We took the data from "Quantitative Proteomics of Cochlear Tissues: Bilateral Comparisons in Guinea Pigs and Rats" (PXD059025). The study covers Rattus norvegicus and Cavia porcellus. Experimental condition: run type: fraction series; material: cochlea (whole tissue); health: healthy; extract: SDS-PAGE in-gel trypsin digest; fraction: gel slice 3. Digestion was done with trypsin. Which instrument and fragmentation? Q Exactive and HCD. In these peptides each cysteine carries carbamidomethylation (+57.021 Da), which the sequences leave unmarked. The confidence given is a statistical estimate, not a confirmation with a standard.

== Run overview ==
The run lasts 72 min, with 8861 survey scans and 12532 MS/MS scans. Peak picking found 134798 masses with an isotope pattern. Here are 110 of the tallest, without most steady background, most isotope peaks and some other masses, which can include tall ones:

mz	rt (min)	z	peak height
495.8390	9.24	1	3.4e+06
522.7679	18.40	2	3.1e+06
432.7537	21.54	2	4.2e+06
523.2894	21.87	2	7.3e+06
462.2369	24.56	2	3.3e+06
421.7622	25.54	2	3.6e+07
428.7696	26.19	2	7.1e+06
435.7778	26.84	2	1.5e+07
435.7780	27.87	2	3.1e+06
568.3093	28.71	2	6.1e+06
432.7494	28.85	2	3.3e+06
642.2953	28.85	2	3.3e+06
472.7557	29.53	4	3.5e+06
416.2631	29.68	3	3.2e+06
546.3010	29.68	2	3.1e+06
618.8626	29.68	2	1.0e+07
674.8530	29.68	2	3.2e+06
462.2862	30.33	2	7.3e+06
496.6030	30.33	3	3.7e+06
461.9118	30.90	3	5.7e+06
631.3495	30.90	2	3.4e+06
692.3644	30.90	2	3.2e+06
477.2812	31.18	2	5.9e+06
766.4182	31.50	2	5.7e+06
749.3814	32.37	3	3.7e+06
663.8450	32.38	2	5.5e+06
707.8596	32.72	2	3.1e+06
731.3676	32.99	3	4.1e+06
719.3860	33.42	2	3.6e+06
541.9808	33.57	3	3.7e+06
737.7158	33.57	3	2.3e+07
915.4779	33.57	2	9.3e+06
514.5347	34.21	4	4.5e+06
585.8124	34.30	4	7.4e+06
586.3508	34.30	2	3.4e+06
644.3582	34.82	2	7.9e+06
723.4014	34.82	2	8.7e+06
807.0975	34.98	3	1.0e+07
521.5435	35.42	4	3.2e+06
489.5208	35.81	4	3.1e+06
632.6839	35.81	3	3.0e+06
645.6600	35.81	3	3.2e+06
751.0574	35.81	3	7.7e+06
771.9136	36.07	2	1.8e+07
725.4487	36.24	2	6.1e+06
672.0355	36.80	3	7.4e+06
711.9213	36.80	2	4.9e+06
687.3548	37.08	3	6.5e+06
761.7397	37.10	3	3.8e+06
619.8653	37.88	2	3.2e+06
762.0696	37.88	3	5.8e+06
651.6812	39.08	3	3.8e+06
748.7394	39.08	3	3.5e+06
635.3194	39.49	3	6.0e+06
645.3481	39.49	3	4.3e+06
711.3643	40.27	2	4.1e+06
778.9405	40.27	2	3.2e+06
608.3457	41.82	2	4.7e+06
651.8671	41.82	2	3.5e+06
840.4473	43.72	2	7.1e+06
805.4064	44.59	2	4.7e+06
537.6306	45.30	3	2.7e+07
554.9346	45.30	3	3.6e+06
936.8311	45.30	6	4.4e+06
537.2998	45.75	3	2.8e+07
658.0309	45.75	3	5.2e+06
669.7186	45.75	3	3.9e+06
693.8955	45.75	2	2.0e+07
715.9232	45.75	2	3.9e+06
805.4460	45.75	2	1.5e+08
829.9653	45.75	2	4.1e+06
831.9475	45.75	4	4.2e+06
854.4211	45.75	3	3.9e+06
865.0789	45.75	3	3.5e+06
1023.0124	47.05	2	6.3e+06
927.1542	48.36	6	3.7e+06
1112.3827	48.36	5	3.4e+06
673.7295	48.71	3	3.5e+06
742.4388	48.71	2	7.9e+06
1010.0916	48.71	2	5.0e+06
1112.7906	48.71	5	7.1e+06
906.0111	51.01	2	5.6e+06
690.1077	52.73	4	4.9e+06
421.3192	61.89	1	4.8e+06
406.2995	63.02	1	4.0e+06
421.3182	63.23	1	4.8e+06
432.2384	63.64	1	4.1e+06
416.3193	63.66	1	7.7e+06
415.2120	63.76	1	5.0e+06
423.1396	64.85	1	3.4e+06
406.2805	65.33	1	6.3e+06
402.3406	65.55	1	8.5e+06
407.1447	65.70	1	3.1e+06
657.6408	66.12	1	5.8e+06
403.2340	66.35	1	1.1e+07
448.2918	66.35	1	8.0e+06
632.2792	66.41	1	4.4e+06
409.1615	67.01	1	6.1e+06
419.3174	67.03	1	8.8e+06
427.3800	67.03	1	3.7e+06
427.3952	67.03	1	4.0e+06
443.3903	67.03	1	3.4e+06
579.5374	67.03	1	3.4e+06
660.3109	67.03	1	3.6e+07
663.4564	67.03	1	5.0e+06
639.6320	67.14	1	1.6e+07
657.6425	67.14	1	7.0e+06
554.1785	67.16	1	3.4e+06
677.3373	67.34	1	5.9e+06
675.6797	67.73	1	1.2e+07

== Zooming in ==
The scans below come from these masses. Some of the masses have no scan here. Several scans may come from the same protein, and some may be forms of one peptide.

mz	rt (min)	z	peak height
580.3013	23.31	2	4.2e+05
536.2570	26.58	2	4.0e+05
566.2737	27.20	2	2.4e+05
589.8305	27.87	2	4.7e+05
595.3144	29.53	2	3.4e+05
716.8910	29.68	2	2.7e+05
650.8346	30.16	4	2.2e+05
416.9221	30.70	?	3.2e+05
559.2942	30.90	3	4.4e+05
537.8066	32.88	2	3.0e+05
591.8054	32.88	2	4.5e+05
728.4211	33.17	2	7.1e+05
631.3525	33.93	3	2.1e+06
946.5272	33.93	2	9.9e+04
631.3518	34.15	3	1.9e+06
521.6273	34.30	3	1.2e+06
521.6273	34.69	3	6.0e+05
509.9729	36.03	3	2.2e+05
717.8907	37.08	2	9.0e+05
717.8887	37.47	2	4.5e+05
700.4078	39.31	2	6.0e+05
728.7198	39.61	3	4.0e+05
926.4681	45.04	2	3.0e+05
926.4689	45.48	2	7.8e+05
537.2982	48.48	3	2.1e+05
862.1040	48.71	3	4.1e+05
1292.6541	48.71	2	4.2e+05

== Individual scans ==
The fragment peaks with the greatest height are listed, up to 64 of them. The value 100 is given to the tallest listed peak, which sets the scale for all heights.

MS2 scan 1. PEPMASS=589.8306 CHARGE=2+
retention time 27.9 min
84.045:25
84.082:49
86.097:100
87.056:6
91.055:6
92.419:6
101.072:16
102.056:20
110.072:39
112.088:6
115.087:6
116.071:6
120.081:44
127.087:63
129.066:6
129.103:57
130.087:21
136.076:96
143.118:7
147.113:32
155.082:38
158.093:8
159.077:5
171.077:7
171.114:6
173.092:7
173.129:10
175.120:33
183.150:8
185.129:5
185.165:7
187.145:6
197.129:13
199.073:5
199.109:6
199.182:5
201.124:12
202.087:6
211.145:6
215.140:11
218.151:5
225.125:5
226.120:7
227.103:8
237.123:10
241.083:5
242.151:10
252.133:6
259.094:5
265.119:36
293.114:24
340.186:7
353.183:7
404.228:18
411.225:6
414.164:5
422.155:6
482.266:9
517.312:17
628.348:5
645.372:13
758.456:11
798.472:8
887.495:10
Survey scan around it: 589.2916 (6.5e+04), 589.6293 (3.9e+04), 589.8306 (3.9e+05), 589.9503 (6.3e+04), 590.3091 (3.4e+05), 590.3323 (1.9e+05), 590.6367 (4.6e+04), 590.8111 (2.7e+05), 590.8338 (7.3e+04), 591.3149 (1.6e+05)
Peptide: GPPEPIEAAVAK
Reliability: 0.90
Alternative assignments: none
Source protein: Lactotransferrin (LTF, H0VHZ5)
Matched peaks: 147.113: y1, 218.151: y2, 798.472: y8, 155.082: b2, 252.133: b3, 129.103: y1-H2O, 130.087: y1-NH3, 201.124: y2-NH3, 127.087: a2, 242.151: AAV internal, 340.186: EPI internal, 411.225: PIEA internal, 482.266: PIEAA internal, 84.045: E-H2O immonium, 84.082: K-NH3 immonium, 86.097: L/I immonium, 102.056: E immonium
Likely interfering peptide: YEELQITAGR, 2+, precursor 590.31. Ions: 175.120: y1, 293.114: b2, 404.228: y4, 422.155: b3, 517.312: y5, 645.372: y6, 758.456: y7, 887.495: y8

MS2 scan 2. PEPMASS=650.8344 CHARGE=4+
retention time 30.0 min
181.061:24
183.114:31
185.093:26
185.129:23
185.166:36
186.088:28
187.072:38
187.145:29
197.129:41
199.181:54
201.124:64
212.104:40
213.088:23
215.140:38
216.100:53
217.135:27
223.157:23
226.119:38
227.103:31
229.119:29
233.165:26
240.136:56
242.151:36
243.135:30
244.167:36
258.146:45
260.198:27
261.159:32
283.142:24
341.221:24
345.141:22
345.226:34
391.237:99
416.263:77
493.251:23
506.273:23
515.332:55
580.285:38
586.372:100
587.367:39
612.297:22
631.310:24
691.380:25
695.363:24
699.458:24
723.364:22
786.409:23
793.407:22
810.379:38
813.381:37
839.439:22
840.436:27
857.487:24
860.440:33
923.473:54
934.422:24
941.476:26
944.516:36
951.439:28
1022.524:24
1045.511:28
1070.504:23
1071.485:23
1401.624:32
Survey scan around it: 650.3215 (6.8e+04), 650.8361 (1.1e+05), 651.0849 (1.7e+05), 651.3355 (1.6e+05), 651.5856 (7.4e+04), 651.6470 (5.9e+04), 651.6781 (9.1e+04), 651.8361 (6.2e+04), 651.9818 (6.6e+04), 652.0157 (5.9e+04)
Peptide: SQEKPGSDCVNRPPEGYLAVAAVR
Reliability: 0.90
Alternative assignments: none
Source protein: Lactotransferrin (LTF, H0VHZ5)
Matched peaks: 345.226: y3, 416.263: y4, 515.332: y5, 586.372: y6, 699.458: y7, 216.100: b2, 345.141: b3, 951.439: b17++, 691.380: y13-NH3++

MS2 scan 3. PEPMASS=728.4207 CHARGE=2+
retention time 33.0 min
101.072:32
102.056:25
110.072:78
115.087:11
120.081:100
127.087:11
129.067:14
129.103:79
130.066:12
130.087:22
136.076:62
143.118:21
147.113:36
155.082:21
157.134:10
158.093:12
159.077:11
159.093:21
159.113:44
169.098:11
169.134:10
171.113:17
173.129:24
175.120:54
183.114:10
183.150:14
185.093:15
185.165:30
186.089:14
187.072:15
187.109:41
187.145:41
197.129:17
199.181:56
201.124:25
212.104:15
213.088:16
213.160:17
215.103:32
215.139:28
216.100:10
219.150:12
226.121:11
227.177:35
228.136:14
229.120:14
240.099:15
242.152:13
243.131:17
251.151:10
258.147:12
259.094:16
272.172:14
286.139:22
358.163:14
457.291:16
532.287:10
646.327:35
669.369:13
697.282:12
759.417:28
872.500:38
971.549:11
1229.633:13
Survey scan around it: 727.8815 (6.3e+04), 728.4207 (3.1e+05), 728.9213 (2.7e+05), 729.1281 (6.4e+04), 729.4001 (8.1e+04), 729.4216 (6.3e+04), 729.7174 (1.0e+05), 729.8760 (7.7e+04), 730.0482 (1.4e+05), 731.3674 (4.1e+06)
Peptide: LLEEVLLNQQTR
Reliability: 0.99
Alternative assignments: none
Source protein: Lactotransferrin (LTF, H0VHZ5)
Matched peaks: 175.120: y1, 532.287: y4, 646.327: y5, 759.417: y6, 872.500: y7, 971.549: y8, 1229.633: y10, 227.177: b2, 158.093: y1-NH3, 199.181: a2, 101.072: Q immonium, 102.056: E immonium

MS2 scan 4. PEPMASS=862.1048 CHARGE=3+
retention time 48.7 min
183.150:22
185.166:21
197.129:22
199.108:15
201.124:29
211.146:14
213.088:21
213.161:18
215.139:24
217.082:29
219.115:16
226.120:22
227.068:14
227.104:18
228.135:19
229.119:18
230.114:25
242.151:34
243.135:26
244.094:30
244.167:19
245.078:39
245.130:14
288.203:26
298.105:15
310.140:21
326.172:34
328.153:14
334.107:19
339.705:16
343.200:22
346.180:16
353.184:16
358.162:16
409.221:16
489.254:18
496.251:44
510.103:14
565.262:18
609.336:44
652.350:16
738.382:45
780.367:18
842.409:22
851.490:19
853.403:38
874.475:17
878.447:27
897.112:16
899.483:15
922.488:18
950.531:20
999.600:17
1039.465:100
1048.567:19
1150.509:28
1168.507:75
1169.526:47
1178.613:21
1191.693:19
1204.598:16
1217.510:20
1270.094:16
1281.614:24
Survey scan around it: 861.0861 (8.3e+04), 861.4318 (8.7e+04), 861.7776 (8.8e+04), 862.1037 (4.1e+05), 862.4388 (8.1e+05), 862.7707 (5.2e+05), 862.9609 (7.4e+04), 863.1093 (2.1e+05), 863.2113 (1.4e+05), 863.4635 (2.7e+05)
Peptide: VLTQIGTSIQDFIEGEDELSSFR
Reliability: 0.90
Alternative assignments: none
Source protein: Periostin (POSTN, H0UVP7)
Matched peaks: 409.221: y3, 496.251: y4, 609.336: y5, 738.382: y6, 853.403: y7, 1039.465: y9, 1168.507: y10, 1281.614: y11, 213.161: b2, 1150.509: y10-H2O, 185.166: a2, 343.200: LTQ internal, 358.162: DEL internal

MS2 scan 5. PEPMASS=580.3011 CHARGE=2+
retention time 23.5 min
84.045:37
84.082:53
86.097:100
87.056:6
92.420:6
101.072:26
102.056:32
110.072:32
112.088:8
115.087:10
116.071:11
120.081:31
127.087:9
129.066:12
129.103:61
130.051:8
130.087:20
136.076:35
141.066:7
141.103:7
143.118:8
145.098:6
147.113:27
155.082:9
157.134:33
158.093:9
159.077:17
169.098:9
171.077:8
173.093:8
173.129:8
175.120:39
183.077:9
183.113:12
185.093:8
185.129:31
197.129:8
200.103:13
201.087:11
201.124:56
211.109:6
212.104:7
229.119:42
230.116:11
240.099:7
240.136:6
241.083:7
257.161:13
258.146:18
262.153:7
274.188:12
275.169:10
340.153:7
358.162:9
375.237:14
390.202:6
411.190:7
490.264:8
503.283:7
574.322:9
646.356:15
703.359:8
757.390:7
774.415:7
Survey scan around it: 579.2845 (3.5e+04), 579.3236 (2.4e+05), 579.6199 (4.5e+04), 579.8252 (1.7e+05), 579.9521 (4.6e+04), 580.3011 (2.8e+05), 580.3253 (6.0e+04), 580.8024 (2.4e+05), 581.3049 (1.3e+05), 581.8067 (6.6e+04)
Peptide: VEEVEALDQK
Reliability: 0.99
Alternative assignments: none
Source protein: Alpha-1,4 glucan phosphorylase (PYGB, H0WCW9)
Matched peaks: 147.113: y1, 275.169: y2, 390.202: y3, 503.283: y4, 574.322: y5, 703.359: y6, 229.119: b2, 358.162: b3, 129.103: y1-H2O, 130.087: y1-NH3, 257.161: y2-H2O, 258.146: y2-NH3, 211.109: b2-H2O, 340.153: b3-H2O, 201.124: a2, 84.045: E-H2O immonium, 84.082: K-NH3 immonium, 86.097: L/I immonium, 101.072: Q immonium, 102.056: E immonium

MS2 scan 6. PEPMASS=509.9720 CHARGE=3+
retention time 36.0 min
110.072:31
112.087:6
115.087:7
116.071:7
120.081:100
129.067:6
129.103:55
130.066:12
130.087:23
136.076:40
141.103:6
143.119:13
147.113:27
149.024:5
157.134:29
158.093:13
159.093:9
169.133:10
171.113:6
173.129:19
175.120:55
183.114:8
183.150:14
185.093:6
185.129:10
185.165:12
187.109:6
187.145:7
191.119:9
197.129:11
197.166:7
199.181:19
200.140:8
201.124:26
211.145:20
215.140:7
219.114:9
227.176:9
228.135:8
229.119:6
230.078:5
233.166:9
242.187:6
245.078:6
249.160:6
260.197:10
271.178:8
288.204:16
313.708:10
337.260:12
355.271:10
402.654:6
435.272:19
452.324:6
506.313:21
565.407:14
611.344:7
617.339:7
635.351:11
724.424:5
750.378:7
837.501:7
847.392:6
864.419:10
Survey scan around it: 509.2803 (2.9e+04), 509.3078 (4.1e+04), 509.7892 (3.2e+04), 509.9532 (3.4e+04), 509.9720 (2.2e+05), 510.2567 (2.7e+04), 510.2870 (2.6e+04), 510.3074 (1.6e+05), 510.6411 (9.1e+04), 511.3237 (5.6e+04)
Peptide: KLLPLVNDEAFIR
Reliability: 0.99
Alternative assignments: none
Source protein: Alpha-1,4 glucan phosphorylase (PYGB, H0WCW9)
Matched peaks: 175.120: y1, 288.204: y2, 435.272: y3, 506.313: y4, 635.351: y5, 750.378: y6, 864.419: y7, 242.187: b2, 355.271: b3, 452.324: b4, 565.407: b5, 158.093: y1-NH3, 271.178: y2-NH3, 617.339: y5-H2O, 847.392: y7-NH3, 337.260: b3-H2O, 169.133: b3-H2O++, 112.087: R-NH3 immonium, 120.081: F immonium

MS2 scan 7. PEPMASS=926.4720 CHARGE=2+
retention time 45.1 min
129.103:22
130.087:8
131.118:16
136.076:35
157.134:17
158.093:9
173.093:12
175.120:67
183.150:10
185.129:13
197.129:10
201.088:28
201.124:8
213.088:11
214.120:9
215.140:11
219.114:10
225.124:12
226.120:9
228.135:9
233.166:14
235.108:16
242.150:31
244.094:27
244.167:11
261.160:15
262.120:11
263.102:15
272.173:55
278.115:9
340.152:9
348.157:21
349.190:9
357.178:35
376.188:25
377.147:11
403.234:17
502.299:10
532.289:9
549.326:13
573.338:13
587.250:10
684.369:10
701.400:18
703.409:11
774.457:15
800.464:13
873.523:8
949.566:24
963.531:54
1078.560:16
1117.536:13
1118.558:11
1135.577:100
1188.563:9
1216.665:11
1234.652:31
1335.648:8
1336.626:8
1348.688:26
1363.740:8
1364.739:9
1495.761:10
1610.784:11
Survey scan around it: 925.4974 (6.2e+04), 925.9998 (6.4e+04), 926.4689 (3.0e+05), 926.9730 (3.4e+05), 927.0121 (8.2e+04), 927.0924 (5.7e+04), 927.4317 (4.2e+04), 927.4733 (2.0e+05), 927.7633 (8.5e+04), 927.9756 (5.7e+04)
Peptide: LQDFNVGDYVQAVLDR
Reliability: 0.99
Alternative assignments: none
Source protein: Alpha-1,4 glucan phosphorylase (PYGB, H0WCW9)
Matched peaks: 175.120: y1, 403.234: y3, 502.299: y4, 573.338: y5, 701.400: y6, 800.464: y7, 963.531: y8, 1078.560: y9, 1135.577: y10, 1234.652: y11, 1348.688: y12, 1495.761: y13, 1610.784: y14, 242.150: b2, 357.178: b3, 158.093: y1-NH3, 684.369: y6-NH3, 1118.558: y10-NH3, 225.124: b2-NH3, 340.152: b3-NH3, 214.120: NV internal, 228.135: VQ internal, 235.108: DF-CO internal, 244.094: QD internal, 262.120: FN internal, 263.102: DF internal, 377.147: DFN internal, 136.076: Y immonium

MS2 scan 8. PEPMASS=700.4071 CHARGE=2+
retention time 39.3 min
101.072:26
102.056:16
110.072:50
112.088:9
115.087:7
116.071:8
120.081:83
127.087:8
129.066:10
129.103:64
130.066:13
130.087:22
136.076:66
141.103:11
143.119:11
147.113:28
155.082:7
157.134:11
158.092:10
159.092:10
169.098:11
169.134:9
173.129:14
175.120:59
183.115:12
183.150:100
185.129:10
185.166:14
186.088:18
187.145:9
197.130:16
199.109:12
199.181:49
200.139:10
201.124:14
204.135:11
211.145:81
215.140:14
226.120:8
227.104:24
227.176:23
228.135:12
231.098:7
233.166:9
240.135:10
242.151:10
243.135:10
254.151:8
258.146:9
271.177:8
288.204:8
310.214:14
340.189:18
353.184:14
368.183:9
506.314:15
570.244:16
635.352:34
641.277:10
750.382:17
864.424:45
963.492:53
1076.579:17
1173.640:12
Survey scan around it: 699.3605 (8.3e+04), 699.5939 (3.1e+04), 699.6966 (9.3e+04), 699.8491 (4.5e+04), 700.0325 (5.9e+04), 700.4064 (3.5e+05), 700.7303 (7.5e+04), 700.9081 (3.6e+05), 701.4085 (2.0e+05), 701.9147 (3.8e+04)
Compared with scan 6, this peptide measures about 128.09 Da lighter. Shared peaks include scan 6's y1, y2, y4, y5, y6 and y7. Shifted by that mass: that scan's b3 to 227.176 (b2 here).
Peptide: LLPLVNDEAFIR
Reliability: 0.99
Alternative assignments: none
Source protein: Alpha-1,4 glucan phosphorylase (PYGB, H0WCW9)
Matched peaks: 175.120: y1, 288.204: y2, 506.314: y4, 635.352: y5, 750.382: y6, 864.424: y7, 963.492: y8, 1076.579: y9, 1173.640: y10, 227.176: b2, 158.092: y1-NH3, 271.177: y2-NH3, 199.181: a2, 310.214: PLV internal, 102.056: E immonium, 112.088: R-NH3 immonium, 120.081: F immonium

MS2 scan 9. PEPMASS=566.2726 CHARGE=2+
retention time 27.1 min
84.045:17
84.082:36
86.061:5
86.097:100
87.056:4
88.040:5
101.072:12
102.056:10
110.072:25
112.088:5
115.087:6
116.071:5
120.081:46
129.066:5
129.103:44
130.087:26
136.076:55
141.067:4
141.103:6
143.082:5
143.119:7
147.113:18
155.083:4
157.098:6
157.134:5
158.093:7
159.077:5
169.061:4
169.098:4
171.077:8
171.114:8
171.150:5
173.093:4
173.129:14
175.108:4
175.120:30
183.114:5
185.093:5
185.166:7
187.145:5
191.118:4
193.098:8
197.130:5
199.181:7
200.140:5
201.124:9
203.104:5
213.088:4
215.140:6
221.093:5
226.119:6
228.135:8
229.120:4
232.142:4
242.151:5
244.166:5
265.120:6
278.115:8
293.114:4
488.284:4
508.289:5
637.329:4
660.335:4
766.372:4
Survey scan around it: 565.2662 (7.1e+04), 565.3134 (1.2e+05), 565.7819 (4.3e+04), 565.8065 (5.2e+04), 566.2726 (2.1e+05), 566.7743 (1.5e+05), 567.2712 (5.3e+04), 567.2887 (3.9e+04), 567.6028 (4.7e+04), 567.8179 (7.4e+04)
Peptide: TTYEEYLGR
Reliability: 0.99
Alternative assignments: none
Source protein: Lactotransferrin (LTF, H0VHZ5)
Matched peaks: 175.120: y1, 232.142: y2, 508.289: y4, 637.329: y5, 766.372: y6, 203.104: b2, 158.093: y1-NH3, 185.093: b2-H2O, 175.108: a2, 84.045: E-H2O immonium, 86.097: L/I immonium, 102.056: E immonium, 112.088: R-NH3 immonium, 136.076: Y immonium

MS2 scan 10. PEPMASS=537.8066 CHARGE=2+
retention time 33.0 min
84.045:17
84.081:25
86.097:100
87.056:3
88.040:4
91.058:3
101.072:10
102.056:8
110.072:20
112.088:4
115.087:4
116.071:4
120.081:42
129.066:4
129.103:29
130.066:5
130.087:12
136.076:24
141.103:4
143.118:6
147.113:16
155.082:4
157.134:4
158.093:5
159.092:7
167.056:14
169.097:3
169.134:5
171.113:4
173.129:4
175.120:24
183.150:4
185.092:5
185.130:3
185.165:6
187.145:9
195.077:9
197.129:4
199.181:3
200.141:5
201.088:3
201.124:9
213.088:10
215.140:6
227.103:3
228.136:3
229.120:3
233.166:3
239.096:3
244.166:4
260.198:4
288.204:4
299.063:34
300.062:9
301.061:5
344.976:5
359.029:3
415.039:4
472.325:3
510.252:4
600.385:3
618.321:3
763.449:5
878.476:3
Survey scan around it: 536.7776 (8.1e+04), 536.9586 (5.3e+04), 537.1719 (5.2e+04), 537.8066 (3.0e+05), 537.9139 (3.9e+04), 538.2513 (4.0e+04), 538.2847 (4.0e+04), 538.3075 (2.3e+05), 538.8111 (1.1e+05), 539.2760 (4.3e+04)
Peptide: VPDYQALLR
Reliability: 0.99
Alternative assignments: none
Source protein: VWFA domain-containing protein (Col6a1, A0A286XF06)
Matched peaks: 175.120: y1, 288.204: y2, 472.325: y4, 600.385: y5, 763.449: y6, 878.476: y7, 197.129: b2, 158.093: y1-NH3, 169.134: a2, 84.045: Q-NH3 immonium, 86.097: L/I immonium, 88.040: D immonium, 101.072: Q immonium, 112.088: R-NH3 immonium, 136.076: Y immonium

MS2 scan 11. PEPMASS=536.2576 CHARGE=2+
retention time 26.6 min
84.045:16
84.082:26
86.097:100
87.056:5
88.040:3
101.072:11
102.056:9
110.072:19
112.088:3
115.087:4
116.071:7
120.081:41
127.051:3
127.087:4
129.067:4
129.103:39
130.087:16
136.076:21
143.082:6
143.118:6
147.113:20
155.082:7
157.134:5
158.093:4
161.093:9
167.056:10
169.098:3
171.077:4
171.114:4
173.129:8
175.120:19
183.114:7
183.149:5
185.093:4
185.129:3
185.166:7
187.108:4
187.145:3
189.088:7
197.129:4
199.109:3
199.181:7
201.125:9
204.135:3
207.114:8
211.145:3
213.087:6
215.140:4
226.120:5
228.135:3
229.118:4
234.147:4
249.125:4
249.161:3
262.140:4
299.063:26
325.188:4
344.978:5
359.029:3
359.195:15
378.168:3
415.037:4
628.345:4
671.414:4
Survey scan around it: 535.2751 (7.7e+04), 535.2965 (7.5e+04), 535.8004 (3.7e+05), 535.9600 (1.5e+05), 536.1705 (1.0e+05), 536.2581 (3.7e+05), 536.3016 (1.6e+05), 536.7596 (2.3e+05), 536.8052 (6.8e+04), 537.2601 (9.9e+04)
Peptide: TSFETFPDK
Reliability: 0.98
Alternative assignments: none
Source protein: Alpha-1,4 glucan phosphorylase (PYGB, H0WCW9)
Matched peaks: 147.113: y1, 262.140: y2, 359.195: y3, 189.088: b2, 129.103: y1-H2O, 130.087: y1-NH3, 171.077: b2-H2O, 161.093: a2, 84.045: E-H2O immonium, 84.082: K-NH3 immonium, 88.040: D immonium, 102.056: E immonium, 120.081: F immonium

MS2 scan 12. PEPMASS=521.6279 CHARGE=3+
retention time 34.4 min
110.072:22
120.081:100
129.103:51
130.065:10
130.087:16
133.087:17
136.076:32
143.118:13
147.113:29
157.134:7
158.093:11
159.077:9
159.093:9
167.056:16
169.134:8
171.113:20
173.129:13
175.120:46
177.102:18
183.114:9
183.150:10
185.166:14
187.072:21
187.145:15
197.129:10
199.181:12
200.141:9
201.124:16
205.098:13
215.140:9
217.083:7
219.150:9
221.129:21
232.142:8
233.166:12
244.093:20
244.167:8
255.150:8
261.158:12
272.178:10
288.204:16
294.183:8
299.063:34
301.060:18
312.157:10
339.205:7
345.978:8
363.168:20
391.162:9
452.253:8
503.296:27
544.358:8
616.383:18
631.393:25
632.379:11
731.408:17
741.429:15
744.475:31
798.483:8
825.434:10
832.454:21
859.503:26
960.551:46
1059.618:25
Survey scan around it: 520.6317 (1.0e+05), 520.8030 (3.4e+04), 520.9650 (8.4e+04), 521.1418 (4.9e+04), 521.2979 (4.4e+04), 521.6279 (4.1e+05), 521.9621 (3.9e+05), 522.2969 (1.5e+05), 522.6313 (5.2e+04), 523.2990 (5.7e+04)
Peptide: IGEGFVTDLSQLRK
Reliability: 0.99
Alternative assignments: none
Source protein: Alpha-1,4 glucan phosphorylase (PYGB, H0WCW9)
Matched peaks: 147.113: y1, 544.358: y4, 631.393: y5, 744.475: y6, 859.503: y7, 960.551: y8, 1059.618: y9, 171.113: b2, 129.103: y1-H2O, 130.087: y1-NH3, 200.141: y3-NH3++, 143.118: a2, 244.093: GEG internal, 391.162: GEGF internal, 120.081: F immonium

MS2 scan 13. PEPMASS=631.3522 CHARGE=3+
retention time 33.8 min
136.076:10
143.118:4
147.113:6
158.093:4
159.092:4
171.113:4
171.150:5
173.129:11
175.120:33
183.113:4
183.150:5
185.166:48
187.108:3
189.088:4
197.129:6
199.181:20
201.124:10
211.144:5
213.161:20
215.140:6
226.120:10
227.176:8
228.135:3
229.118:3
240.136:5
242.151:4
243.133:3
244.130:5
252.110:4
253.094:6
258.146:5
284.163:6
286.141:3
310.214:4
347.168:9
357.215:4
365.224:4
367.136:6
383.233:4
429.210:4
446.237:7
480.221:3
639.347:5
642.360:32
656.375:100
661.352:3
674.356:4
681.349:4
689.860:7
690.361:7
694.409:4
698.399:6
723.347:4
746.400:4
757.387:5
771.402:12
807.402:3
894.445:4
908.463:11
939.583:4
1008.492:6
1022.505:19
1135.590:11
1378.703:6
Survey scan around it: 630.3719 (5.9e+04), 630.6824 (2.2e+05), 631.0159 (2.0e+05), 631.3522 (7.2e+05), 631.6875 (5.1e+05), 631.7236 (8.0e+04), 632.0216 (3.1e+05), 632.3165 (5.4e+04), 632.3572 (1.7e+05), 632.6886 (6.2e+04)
Peptide: LVTSIGSVINHDPIVGDR
Reliability: 0.99
Alternative assignments: none
Source protein: Alpha-1,4 glucan phosphorylase (PYGB, H0WCW9)
Matched peaks: 175.120: y1, 347.168: y3, 446.237: y4, 656.375: y6, 771.402: y7, 908.463: y8, 1022.505: y9, 1135.590: y10, 661.352: y12++, 1378.703: y13, 689.860: y13++, 746.400: y14++, 213.161: b2, 158.093: y1-NH3, 429.210: y4-NH3, 639.347: y6-NH3, 681.349: y13-NH3++, 383.233: b4-H2O, 185.166: a2, 143.118: IG-CO internal, 171.113: IG internal, 173.129: VT-CO internal, 183.113: VT-H2O internal, 183.150: PI-CO internal, 187.108: SV internal, 189.088: TS internal, 201.124: VT internal, 211.144: PI internal, 226.120: GSV-H2O internal, 228.135: IN internal, 240.136: SIG-H2O internal, 244.130: GSV internal, 252.110: NH internal, 253.094: HD internal, 258.146: SIG internal, 310.214: PIV internal, 357.215: IGSV internal, 367.136: NHD internal, 480.221: INHD internal, 690.361: y13++ isotope

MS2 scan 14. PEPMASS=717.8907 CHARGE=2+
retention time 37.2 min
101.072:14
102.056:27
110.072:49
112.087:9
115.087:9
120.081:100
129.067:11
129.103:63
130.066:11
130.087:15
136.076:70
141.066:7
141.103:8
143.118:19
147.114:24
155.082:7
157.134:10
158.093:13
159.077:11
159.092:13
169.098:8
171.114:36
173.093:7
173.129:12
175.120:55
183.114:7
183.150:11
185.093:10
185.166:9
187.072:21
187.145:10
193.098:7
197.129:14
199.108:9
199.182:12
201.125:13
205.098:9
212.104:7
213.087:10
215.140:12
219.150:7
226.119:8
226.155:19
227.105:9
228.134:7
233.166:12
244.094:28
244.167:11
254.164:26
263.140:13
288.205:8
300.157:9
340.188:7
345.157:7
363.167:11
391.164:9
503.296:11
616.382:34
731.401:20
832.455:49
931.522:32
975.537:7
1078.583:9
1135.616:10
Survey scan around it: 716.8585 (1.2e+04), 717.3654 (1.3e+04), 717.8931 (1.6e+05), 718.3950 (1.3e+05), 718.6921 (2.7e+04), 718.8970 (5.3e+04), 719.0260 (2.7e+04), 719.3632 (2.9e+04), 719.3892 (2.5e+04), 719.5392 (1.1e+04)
Compared with scan 12, this peptide measures about 128.10 Da lighter. Recurring here: scan 12's b2. Shifted by that mass: that scan's y5 to 503.296 (y4 here), y6 to 616.382 (y5 here), y7 to 731.401 (y6 here), y8 to 832.455 (y7 here), y9 to 931.522 (y8 here).
Peptide: IGEGFVTDLSQLR
Reliability: 0.99
Alternative assignments: none
Source protein: Alpha-1,4 glucan phosphorylase (PYGB, H0WCW9)
Matched peaks: 175.120: y1, 288.205: y2, 503.296: y4, 616.382: y5, 731.401: y6, 832.455: y7, 931.522: y8, 1135.616: y10, 171.114: b2, 300.157: b3, 158.093: y1-NH3, 143.118: a2, 244.094: GEG internal, 391.164: GEGF internal, 101.072: Q immonium, 102.056: E immonium, 112.087: R-NH3 immonium, 120.081: F immonium

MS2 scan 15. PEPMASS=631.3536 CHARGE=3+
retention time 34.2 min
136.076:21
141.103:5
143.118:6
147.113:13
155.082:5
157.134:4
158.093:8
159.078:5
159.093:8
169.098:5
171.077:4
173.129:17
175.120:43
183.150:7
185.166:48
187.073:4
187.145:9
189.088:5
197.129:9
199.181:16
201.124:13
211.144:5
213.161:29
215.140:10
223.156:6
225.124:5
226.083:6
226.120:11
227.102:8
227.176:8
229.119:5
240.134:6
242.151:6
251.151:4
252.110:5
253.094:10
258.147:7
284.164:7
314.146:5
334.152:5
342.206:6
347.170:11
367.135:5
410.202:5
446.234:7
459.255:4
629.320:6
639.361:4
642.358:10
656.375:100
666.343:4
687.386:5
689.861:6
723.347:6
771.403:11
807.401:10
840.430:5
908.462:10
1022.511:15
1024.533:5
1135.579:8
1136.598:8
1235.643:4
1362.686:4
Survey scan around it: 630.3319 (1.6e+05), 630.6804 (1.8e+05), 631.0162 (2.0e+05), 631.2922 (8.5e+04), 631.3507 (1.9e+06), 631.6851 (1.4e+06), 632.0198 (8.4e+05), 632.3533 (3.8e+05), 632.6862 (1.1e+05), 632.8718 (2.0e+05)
Same precursor as scan 13 and at about the same time. Recurring here: scan 13's y3, y4, y6, y7, y8, y9, y10 and y13++.
Peptide: LVTSIGSVINHDPIVGDR
Reliability: 0.99
Alternative assignments: none
Source protein: Alpha-1,4 glucan phosphorylase (PYGB, H0WCW9)
Matched peaks: 175.120: y1, 347.170: y3, 446.234: y4, 656.375: y6, 771.403: y7, 908.462: y8, 1022.511: y9, 1135.579: y10, 689.861: y13++, 213.161: b2, 158.093: y1-NH3, 185.166: a2, 171.077: TS-H2O internal, 173.129: VT-CO internal, 183.150: PI-CO internal, 189.088: TS internal, 201.124: VT internal, 211.144: PI internal, 240.134: SIG-H2O internal, 252.110: NH internal, 253.094: HD internal, 258.147: SIG internal, 367.135: NHD internal

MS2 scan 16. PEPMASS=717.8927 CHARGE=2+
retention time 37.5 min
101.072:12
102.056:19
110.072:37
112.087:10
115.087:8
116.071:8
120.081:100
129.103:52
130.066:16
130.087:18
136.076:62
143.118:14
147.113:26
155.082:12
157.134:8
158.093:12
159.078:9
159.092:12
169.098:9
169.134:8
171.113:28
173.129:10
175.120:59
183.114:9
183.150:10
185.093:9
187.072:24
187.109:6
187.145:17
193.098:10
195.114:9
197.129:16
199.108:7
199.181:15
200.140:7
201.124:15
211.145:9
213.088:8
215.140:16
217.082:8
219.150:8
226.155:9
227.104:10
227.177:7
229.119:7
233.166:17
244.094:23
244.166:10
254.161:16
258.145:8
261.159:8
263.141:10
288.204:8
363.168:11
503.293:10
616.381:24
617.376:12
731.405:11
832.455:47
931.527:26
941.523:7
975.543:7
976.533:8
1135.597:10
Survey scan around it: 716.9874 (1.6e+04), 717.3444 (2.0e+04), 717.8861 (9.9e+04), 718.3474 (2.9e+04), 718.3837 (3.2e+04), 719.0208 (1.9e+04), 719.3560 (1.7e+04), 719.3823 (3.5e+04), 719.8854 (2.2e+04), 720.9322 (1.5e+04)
Same precursor as scan 14 and at about the same time. Shared peaks include scan 14's b2, y1, y2, y4, y5, y6, y7 and y8.
Peptide: IGEGFVTDLSQLR
Reliability: 0.99
Alternative assignments: none
Source protein: Alpha-1,4 glucan phosphorylase (PYGB, H0WCW9)
Matched peaks: 175.120: y1, 288.204: y2, 503.293: y4, 616.381: y5, 731.405: y6, 832.455: y7, 931.527: y8, 171.113: b2, 158.093: y1-NH3, 143.118: a2, 244.094: GEG internal, 101.072: Q immonium, 102.056: E immonium, 112.087: R-NH3 immonium, 120.081: F immonium

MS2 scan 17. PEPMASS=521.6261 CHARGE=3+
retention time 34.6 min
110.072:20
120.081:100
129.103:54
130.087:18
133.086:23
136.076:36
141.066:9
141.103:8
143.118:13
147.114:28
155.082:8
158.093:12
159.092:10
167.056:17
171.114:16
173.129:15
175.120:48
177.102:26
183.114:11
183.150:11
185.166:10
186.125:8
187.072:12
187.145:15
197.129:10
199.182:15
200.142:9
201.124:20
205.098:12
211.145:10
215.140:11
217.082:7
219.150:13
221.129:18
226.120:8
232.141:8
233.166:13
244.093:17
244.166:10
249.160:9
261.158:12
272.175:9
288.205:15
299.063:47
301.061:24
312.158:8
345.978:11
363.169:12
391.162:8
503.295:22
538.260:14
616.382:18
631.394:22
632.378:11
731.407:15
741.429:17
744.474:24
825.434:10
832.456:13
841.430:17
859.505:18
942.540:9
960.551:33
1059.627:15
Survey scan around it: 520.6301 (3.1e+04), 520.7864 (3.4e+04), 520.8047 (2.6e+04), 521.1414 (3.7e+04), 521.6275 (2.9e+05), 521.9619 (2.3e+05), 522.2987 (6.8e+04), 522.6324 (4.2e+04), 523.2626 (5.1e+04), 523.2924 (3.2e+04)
Same precursor as scan 12 and at about the same time. Recurring here: scan 12's b2, y1, y5, y6, y7, y8 and y9.
Peptide: IGEGFVTDLSQLRK
Reliability: 0.99
Alternative assignments: none
Source protein: Alpha-1,4 glucan phosphorylase (PYGB, H0WCW9)
Matched peaks: 147.114: y1, 631.394: y5, 744.474: y6, 859.505: y7, 960.551: y8, 1059.627: y9, 171.114: b2, 129.103: y1-H2O, 130.087: y1-NH3, 200.142: y3-NH3++, 942.540: y8-H2O, 143.118: a2, 244.093: GEG internal, 391.162: GEGF internal, 120.081: F immonium

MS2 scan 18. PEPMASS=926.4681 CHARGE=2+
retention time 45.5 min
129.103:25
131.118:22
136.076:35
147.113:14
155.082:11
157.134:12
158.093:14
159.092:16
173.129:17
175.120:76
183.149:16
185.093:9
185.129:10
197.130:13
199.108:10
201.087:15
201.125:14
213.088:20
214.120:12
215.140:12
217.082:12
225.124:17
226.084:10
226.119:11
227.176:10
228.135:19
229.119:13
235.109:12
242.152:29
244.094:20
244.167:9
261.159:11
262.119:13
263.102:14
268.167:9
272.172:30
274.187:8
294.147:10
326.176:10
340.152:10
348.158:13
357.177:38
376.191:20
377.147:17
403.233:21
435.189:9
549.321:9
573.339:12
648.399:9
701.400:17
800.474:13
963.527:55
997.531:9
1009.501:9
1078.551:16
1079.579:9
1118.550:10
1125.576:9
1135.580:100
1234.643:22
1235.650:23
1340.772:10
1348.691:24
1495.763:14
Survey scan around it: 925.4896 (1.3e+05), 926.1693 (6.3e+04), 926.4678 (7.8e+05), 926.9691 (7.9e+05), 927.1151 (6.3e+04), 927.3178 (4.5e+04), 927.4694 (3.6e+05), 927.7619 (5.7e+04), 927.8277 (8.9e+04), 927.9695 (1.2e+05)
The same precursor as scan 7 and at about the same time. The peaks in common include that scan's y6, y7, y8, y9, y10, y11, y12 and y13.
Peptide: LQDFNVGDYVQAVLDR
Reliability: 0.99
Alternative assignments: none
Source protein: Alpha-1,4 glucan phosphorylase (PYGB, H0WCW9)
Matched peaks: 175.120: y1, 403.233: y3, 573.339: y5, 701.400: y6, 800.474: y7, 963.527: y8, 1078.551: y9, 1135.580: y10, 1234.643: y11, 1348.691: y12, 1495.763: y13, 242.152: b2, 357.177: b3, 158.093: y1-NH3, 1118.550: y10-NH3, 225.124: b2-NH3, 340.152: b3-NH3, 201.125: LD-CO internal, 214.120: NV internal, 228.135: VQ internal, 229.119: LD internal, 235.109: DF-CO internal, 244.094: QD internal, 262.119: FN internal, 263.102: DF internal, 377.147: DFN internal, 435.189: VGDY internal, 136.076: Y immonium, 1235.650: y11 isotope

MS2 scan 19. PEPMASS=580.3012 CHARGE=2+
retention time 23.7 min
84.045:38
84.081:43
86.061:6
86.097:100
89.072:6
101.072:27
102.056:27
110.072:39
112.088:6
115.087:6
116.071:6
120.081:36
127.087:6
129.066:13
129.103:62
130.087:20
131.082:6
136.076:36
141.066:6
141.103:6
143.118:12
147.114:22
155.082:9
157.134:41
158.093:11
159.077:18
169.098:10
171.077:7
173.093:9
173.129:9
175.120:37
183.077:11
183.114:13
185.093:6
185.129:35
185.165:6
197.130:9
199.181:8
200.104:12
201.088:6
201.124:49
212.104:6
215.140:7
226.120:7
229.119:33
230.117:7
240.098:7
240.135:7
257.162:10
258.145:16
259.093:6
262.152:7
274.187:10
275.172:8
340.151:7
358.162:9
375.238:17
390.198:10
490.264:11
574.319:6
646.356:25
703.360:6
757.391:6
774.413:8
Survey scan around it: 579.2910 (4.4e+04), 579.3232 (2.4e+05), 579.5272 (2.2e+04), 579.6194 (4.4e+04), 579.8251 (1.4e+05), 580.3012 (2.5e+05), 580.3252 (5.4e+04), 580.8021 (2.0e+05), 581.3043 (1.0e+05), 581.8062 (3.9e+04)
The same precursor as scan 5 and at about the same time. Shared peaks include scan 5's b2, b3, y1, y2, y3, y5 and y6.
Peptide: VEEVEALDQK
Reliability: 0.99
Alternative assignments: none
Source protein: Alpha-1,4 glucan phosphorylase (PYGB, H0WCW9)
Matched peaks: 147.114: y1, 275.172: y2, 390.198: y3, 574.319: y5, 703.360: y6, 229.119: b2, 358.162: b3, 129.103: y1-H2O, 130.087: y1-NH3, 257.162: y2-H2O, 258.145: y2-NH3, 340.151: b3-H2O, 201.124: a2, 84.045: E-H2O immonium, 84.081: K-NH3 immonium, 86.097: L/I immonium, 101.072: Q immonium, 102.056: E immonium

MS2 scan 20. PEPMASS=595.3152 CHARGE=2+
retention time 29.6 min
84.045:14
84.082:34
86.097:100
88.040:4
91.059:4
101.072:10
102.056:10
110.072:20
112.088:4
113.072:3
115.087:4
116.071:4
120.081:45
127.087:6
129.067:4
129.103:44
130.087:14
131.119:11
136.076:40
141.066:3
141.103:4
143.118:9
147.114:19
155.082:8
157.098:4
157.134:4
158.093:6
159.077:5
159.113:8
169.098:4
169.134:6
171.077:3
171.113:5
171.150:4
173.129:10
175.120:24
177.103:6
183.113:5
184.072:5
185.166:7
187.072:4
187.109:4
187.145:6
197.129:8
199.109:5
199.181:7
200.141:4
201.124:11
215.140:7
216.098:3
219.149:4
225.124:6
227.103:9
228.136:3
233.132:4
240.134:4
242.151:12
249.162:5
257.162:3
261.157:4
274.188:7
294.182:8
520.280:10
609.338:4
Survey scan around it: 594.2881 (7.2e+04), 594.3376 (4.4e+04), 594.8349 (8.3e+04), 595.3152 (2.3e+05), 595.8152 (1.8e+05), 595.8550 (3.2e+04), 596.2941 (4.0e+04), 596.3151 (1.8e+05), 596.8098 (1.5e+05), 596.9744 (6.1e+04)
Peptide: unidentified

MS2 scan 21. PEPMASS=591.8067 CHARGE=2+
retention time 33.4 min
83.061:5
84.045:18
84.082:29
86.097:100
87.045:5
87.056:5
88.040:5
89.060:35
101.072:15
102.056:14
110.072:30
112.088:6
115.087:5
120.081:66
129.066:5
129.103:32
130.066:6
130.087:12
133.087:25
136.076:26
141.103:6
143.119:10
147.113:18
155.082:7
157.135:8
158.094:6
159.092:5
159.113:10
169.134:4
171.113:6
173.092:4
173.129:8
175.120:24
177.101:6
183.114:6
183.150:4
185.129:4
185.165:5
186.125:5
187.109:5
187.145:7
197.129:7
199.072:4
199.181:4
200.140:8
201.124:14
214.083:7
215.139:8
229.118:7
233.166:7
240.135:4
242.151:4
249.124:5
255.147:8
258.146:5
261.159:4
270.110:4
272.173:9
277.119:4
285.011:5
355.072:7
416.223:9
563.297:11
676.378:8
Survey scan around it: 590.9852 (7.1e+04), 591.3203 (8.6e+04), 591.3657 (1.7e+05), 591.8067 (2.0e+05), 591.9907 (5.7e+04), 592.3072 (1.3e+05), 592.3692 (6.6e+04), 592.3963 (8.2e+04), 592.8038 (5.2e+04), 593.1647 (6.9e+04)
Peptide: SSGFQLFGSPR
Reliability: 0.99
Alternative assignments: none
Source protein: Lactotransferrin (LTF, H0VHZ5)
Matched peaks: 175.120: y1, 272.173: y2, 416.223: y4, 563.297: y5, 676.378: y6, 158.094: y1-NH3, 255.147: y2-NH3, 214.083: b3-H2O, 84.045: Q-NH3 immonium, 86.097: L/I immonium, 101.072: Q immonium, 112.088: R-NH3 immonium, 120.081: F immonium

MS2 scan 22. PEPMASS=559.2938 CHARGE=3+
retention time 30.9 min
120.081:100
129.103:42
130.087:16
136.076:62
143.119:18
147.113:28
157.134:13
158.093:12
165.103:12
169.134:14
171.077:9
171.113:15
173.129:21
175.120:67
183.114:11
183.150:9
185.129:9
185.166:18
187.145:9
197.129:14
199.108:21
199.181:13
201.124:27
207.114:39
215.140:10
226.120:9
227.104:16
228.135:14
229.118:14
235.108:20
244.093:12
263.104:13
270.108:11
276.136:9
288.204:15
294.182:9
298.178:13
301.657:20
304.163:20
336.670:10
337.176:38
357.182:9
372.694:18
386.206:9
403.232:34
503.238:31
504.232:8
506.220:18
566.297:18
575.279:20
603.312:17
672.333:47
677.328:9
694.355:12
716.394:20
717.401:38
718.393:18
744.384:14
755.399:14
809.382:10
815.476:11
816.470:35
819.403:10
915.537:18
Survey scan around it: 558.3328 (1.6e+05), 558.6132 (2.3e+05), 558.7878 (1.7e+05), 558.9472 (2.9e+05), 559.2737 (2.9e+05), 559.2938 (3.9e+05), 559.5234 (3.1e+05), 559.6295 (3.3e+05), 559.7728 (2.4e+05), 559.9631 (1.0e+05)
Peptide: HLDHVAALFPGDVER
Reliability: 0.99
Alternative assignments: none
Source protein: Alpha-1,4 glucan phosphorylase (PYGB, H0WCW9)
Matched peaks: 175.120: y1, 304.163: y2, 403.232: y3, 575.279: y5, 672.333: y6, 336.670: y6++, 819.403: y7, 503.238: b4, 301.657: b5++, 337.176: b6++, 744.384: b7, 372.694: b7++, 158.093: y1-NH3, 386.206: y3-NH3, 270.108: PGD internal, 120.081: F immonium

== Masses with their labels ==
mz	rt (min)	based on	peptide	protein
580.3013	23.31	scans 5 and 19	VEEVEALDQK	PYGB
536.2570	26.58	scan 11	TSFETFPDK	PYGB
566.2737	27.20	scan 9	TTYEEYLGR	LTF
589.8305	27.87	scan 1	GPPEPIEAAVAK	LTF
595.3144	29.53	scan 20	unknown	-
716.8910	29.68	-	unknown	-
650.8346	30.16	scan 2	SQEKPGSDCVNRPPEGYLAVAAVR	LTF
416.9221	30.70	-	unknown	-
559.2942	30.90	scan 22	HLDHVAALFPGDVER	PYGB
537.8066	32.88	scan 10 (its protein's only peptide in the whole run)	VPDYQALLR	Col6a1 (rests on one peptide)
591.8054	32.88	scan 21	SSGFQLFGSPR	LTF
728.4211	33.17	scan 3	LLEEVLLNQQTR	LTF
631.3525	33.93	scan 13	LVTSIGSVINHDPIVGDR	PYGB
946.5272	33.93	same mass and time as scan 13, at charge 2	LVTSIGSVINHDPIVGDR	PYGB
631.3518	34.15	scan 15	LVTSIGSVINHDPIVGDR	PYGB
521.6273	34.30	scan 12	IGEGFVTDLSQLRK	PYGB
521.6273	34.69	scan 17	IGEGFVTDLSQLRK	PYGB
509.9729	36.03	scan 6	KLLPLVNDEAFIR	PYGB
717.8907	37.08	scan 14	IGEGFVTDLSQLR	PYGB
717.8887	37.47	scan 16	IGEGFVTDLSQLR	PYGB
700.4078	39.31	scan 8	LLPLVNDEAFIR	PYGB
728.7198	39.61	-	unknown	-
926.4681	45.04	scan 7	LQDFNVGDYVQAVLDR	PYGB
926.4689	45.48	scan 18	LQDFNVGDYVQAVLDR	PYGB
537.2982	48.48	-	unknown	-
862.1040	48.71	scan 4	VLTQIGTSIQDFIEGEDELSSFR	POSTN
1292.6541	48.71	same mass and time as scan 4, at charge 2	VLTQIGTSIQDFIEGEDELSSFR	POSTN

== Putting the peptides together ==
- Scans 1, 2, 3, 9 and 21: 5 peptides of Lactotransferrin (LTF, H0VHZ5). These scans cover residues 161-172, 304-314, 438-461, 627-638 and 676-684 of its 712 residues.
- Scans 5, 6, 7, 8, 11, 12, 13, 14, 15, 16, 17, 18, 19 and 22: 9 peptides of Alpha-1,4 glucan phosphorylase (PYGB, H0WCW9). These scans cover residues 255-270, 325-333, 411-425, 508-533, 623-640 and 716-725 of its 843 residues.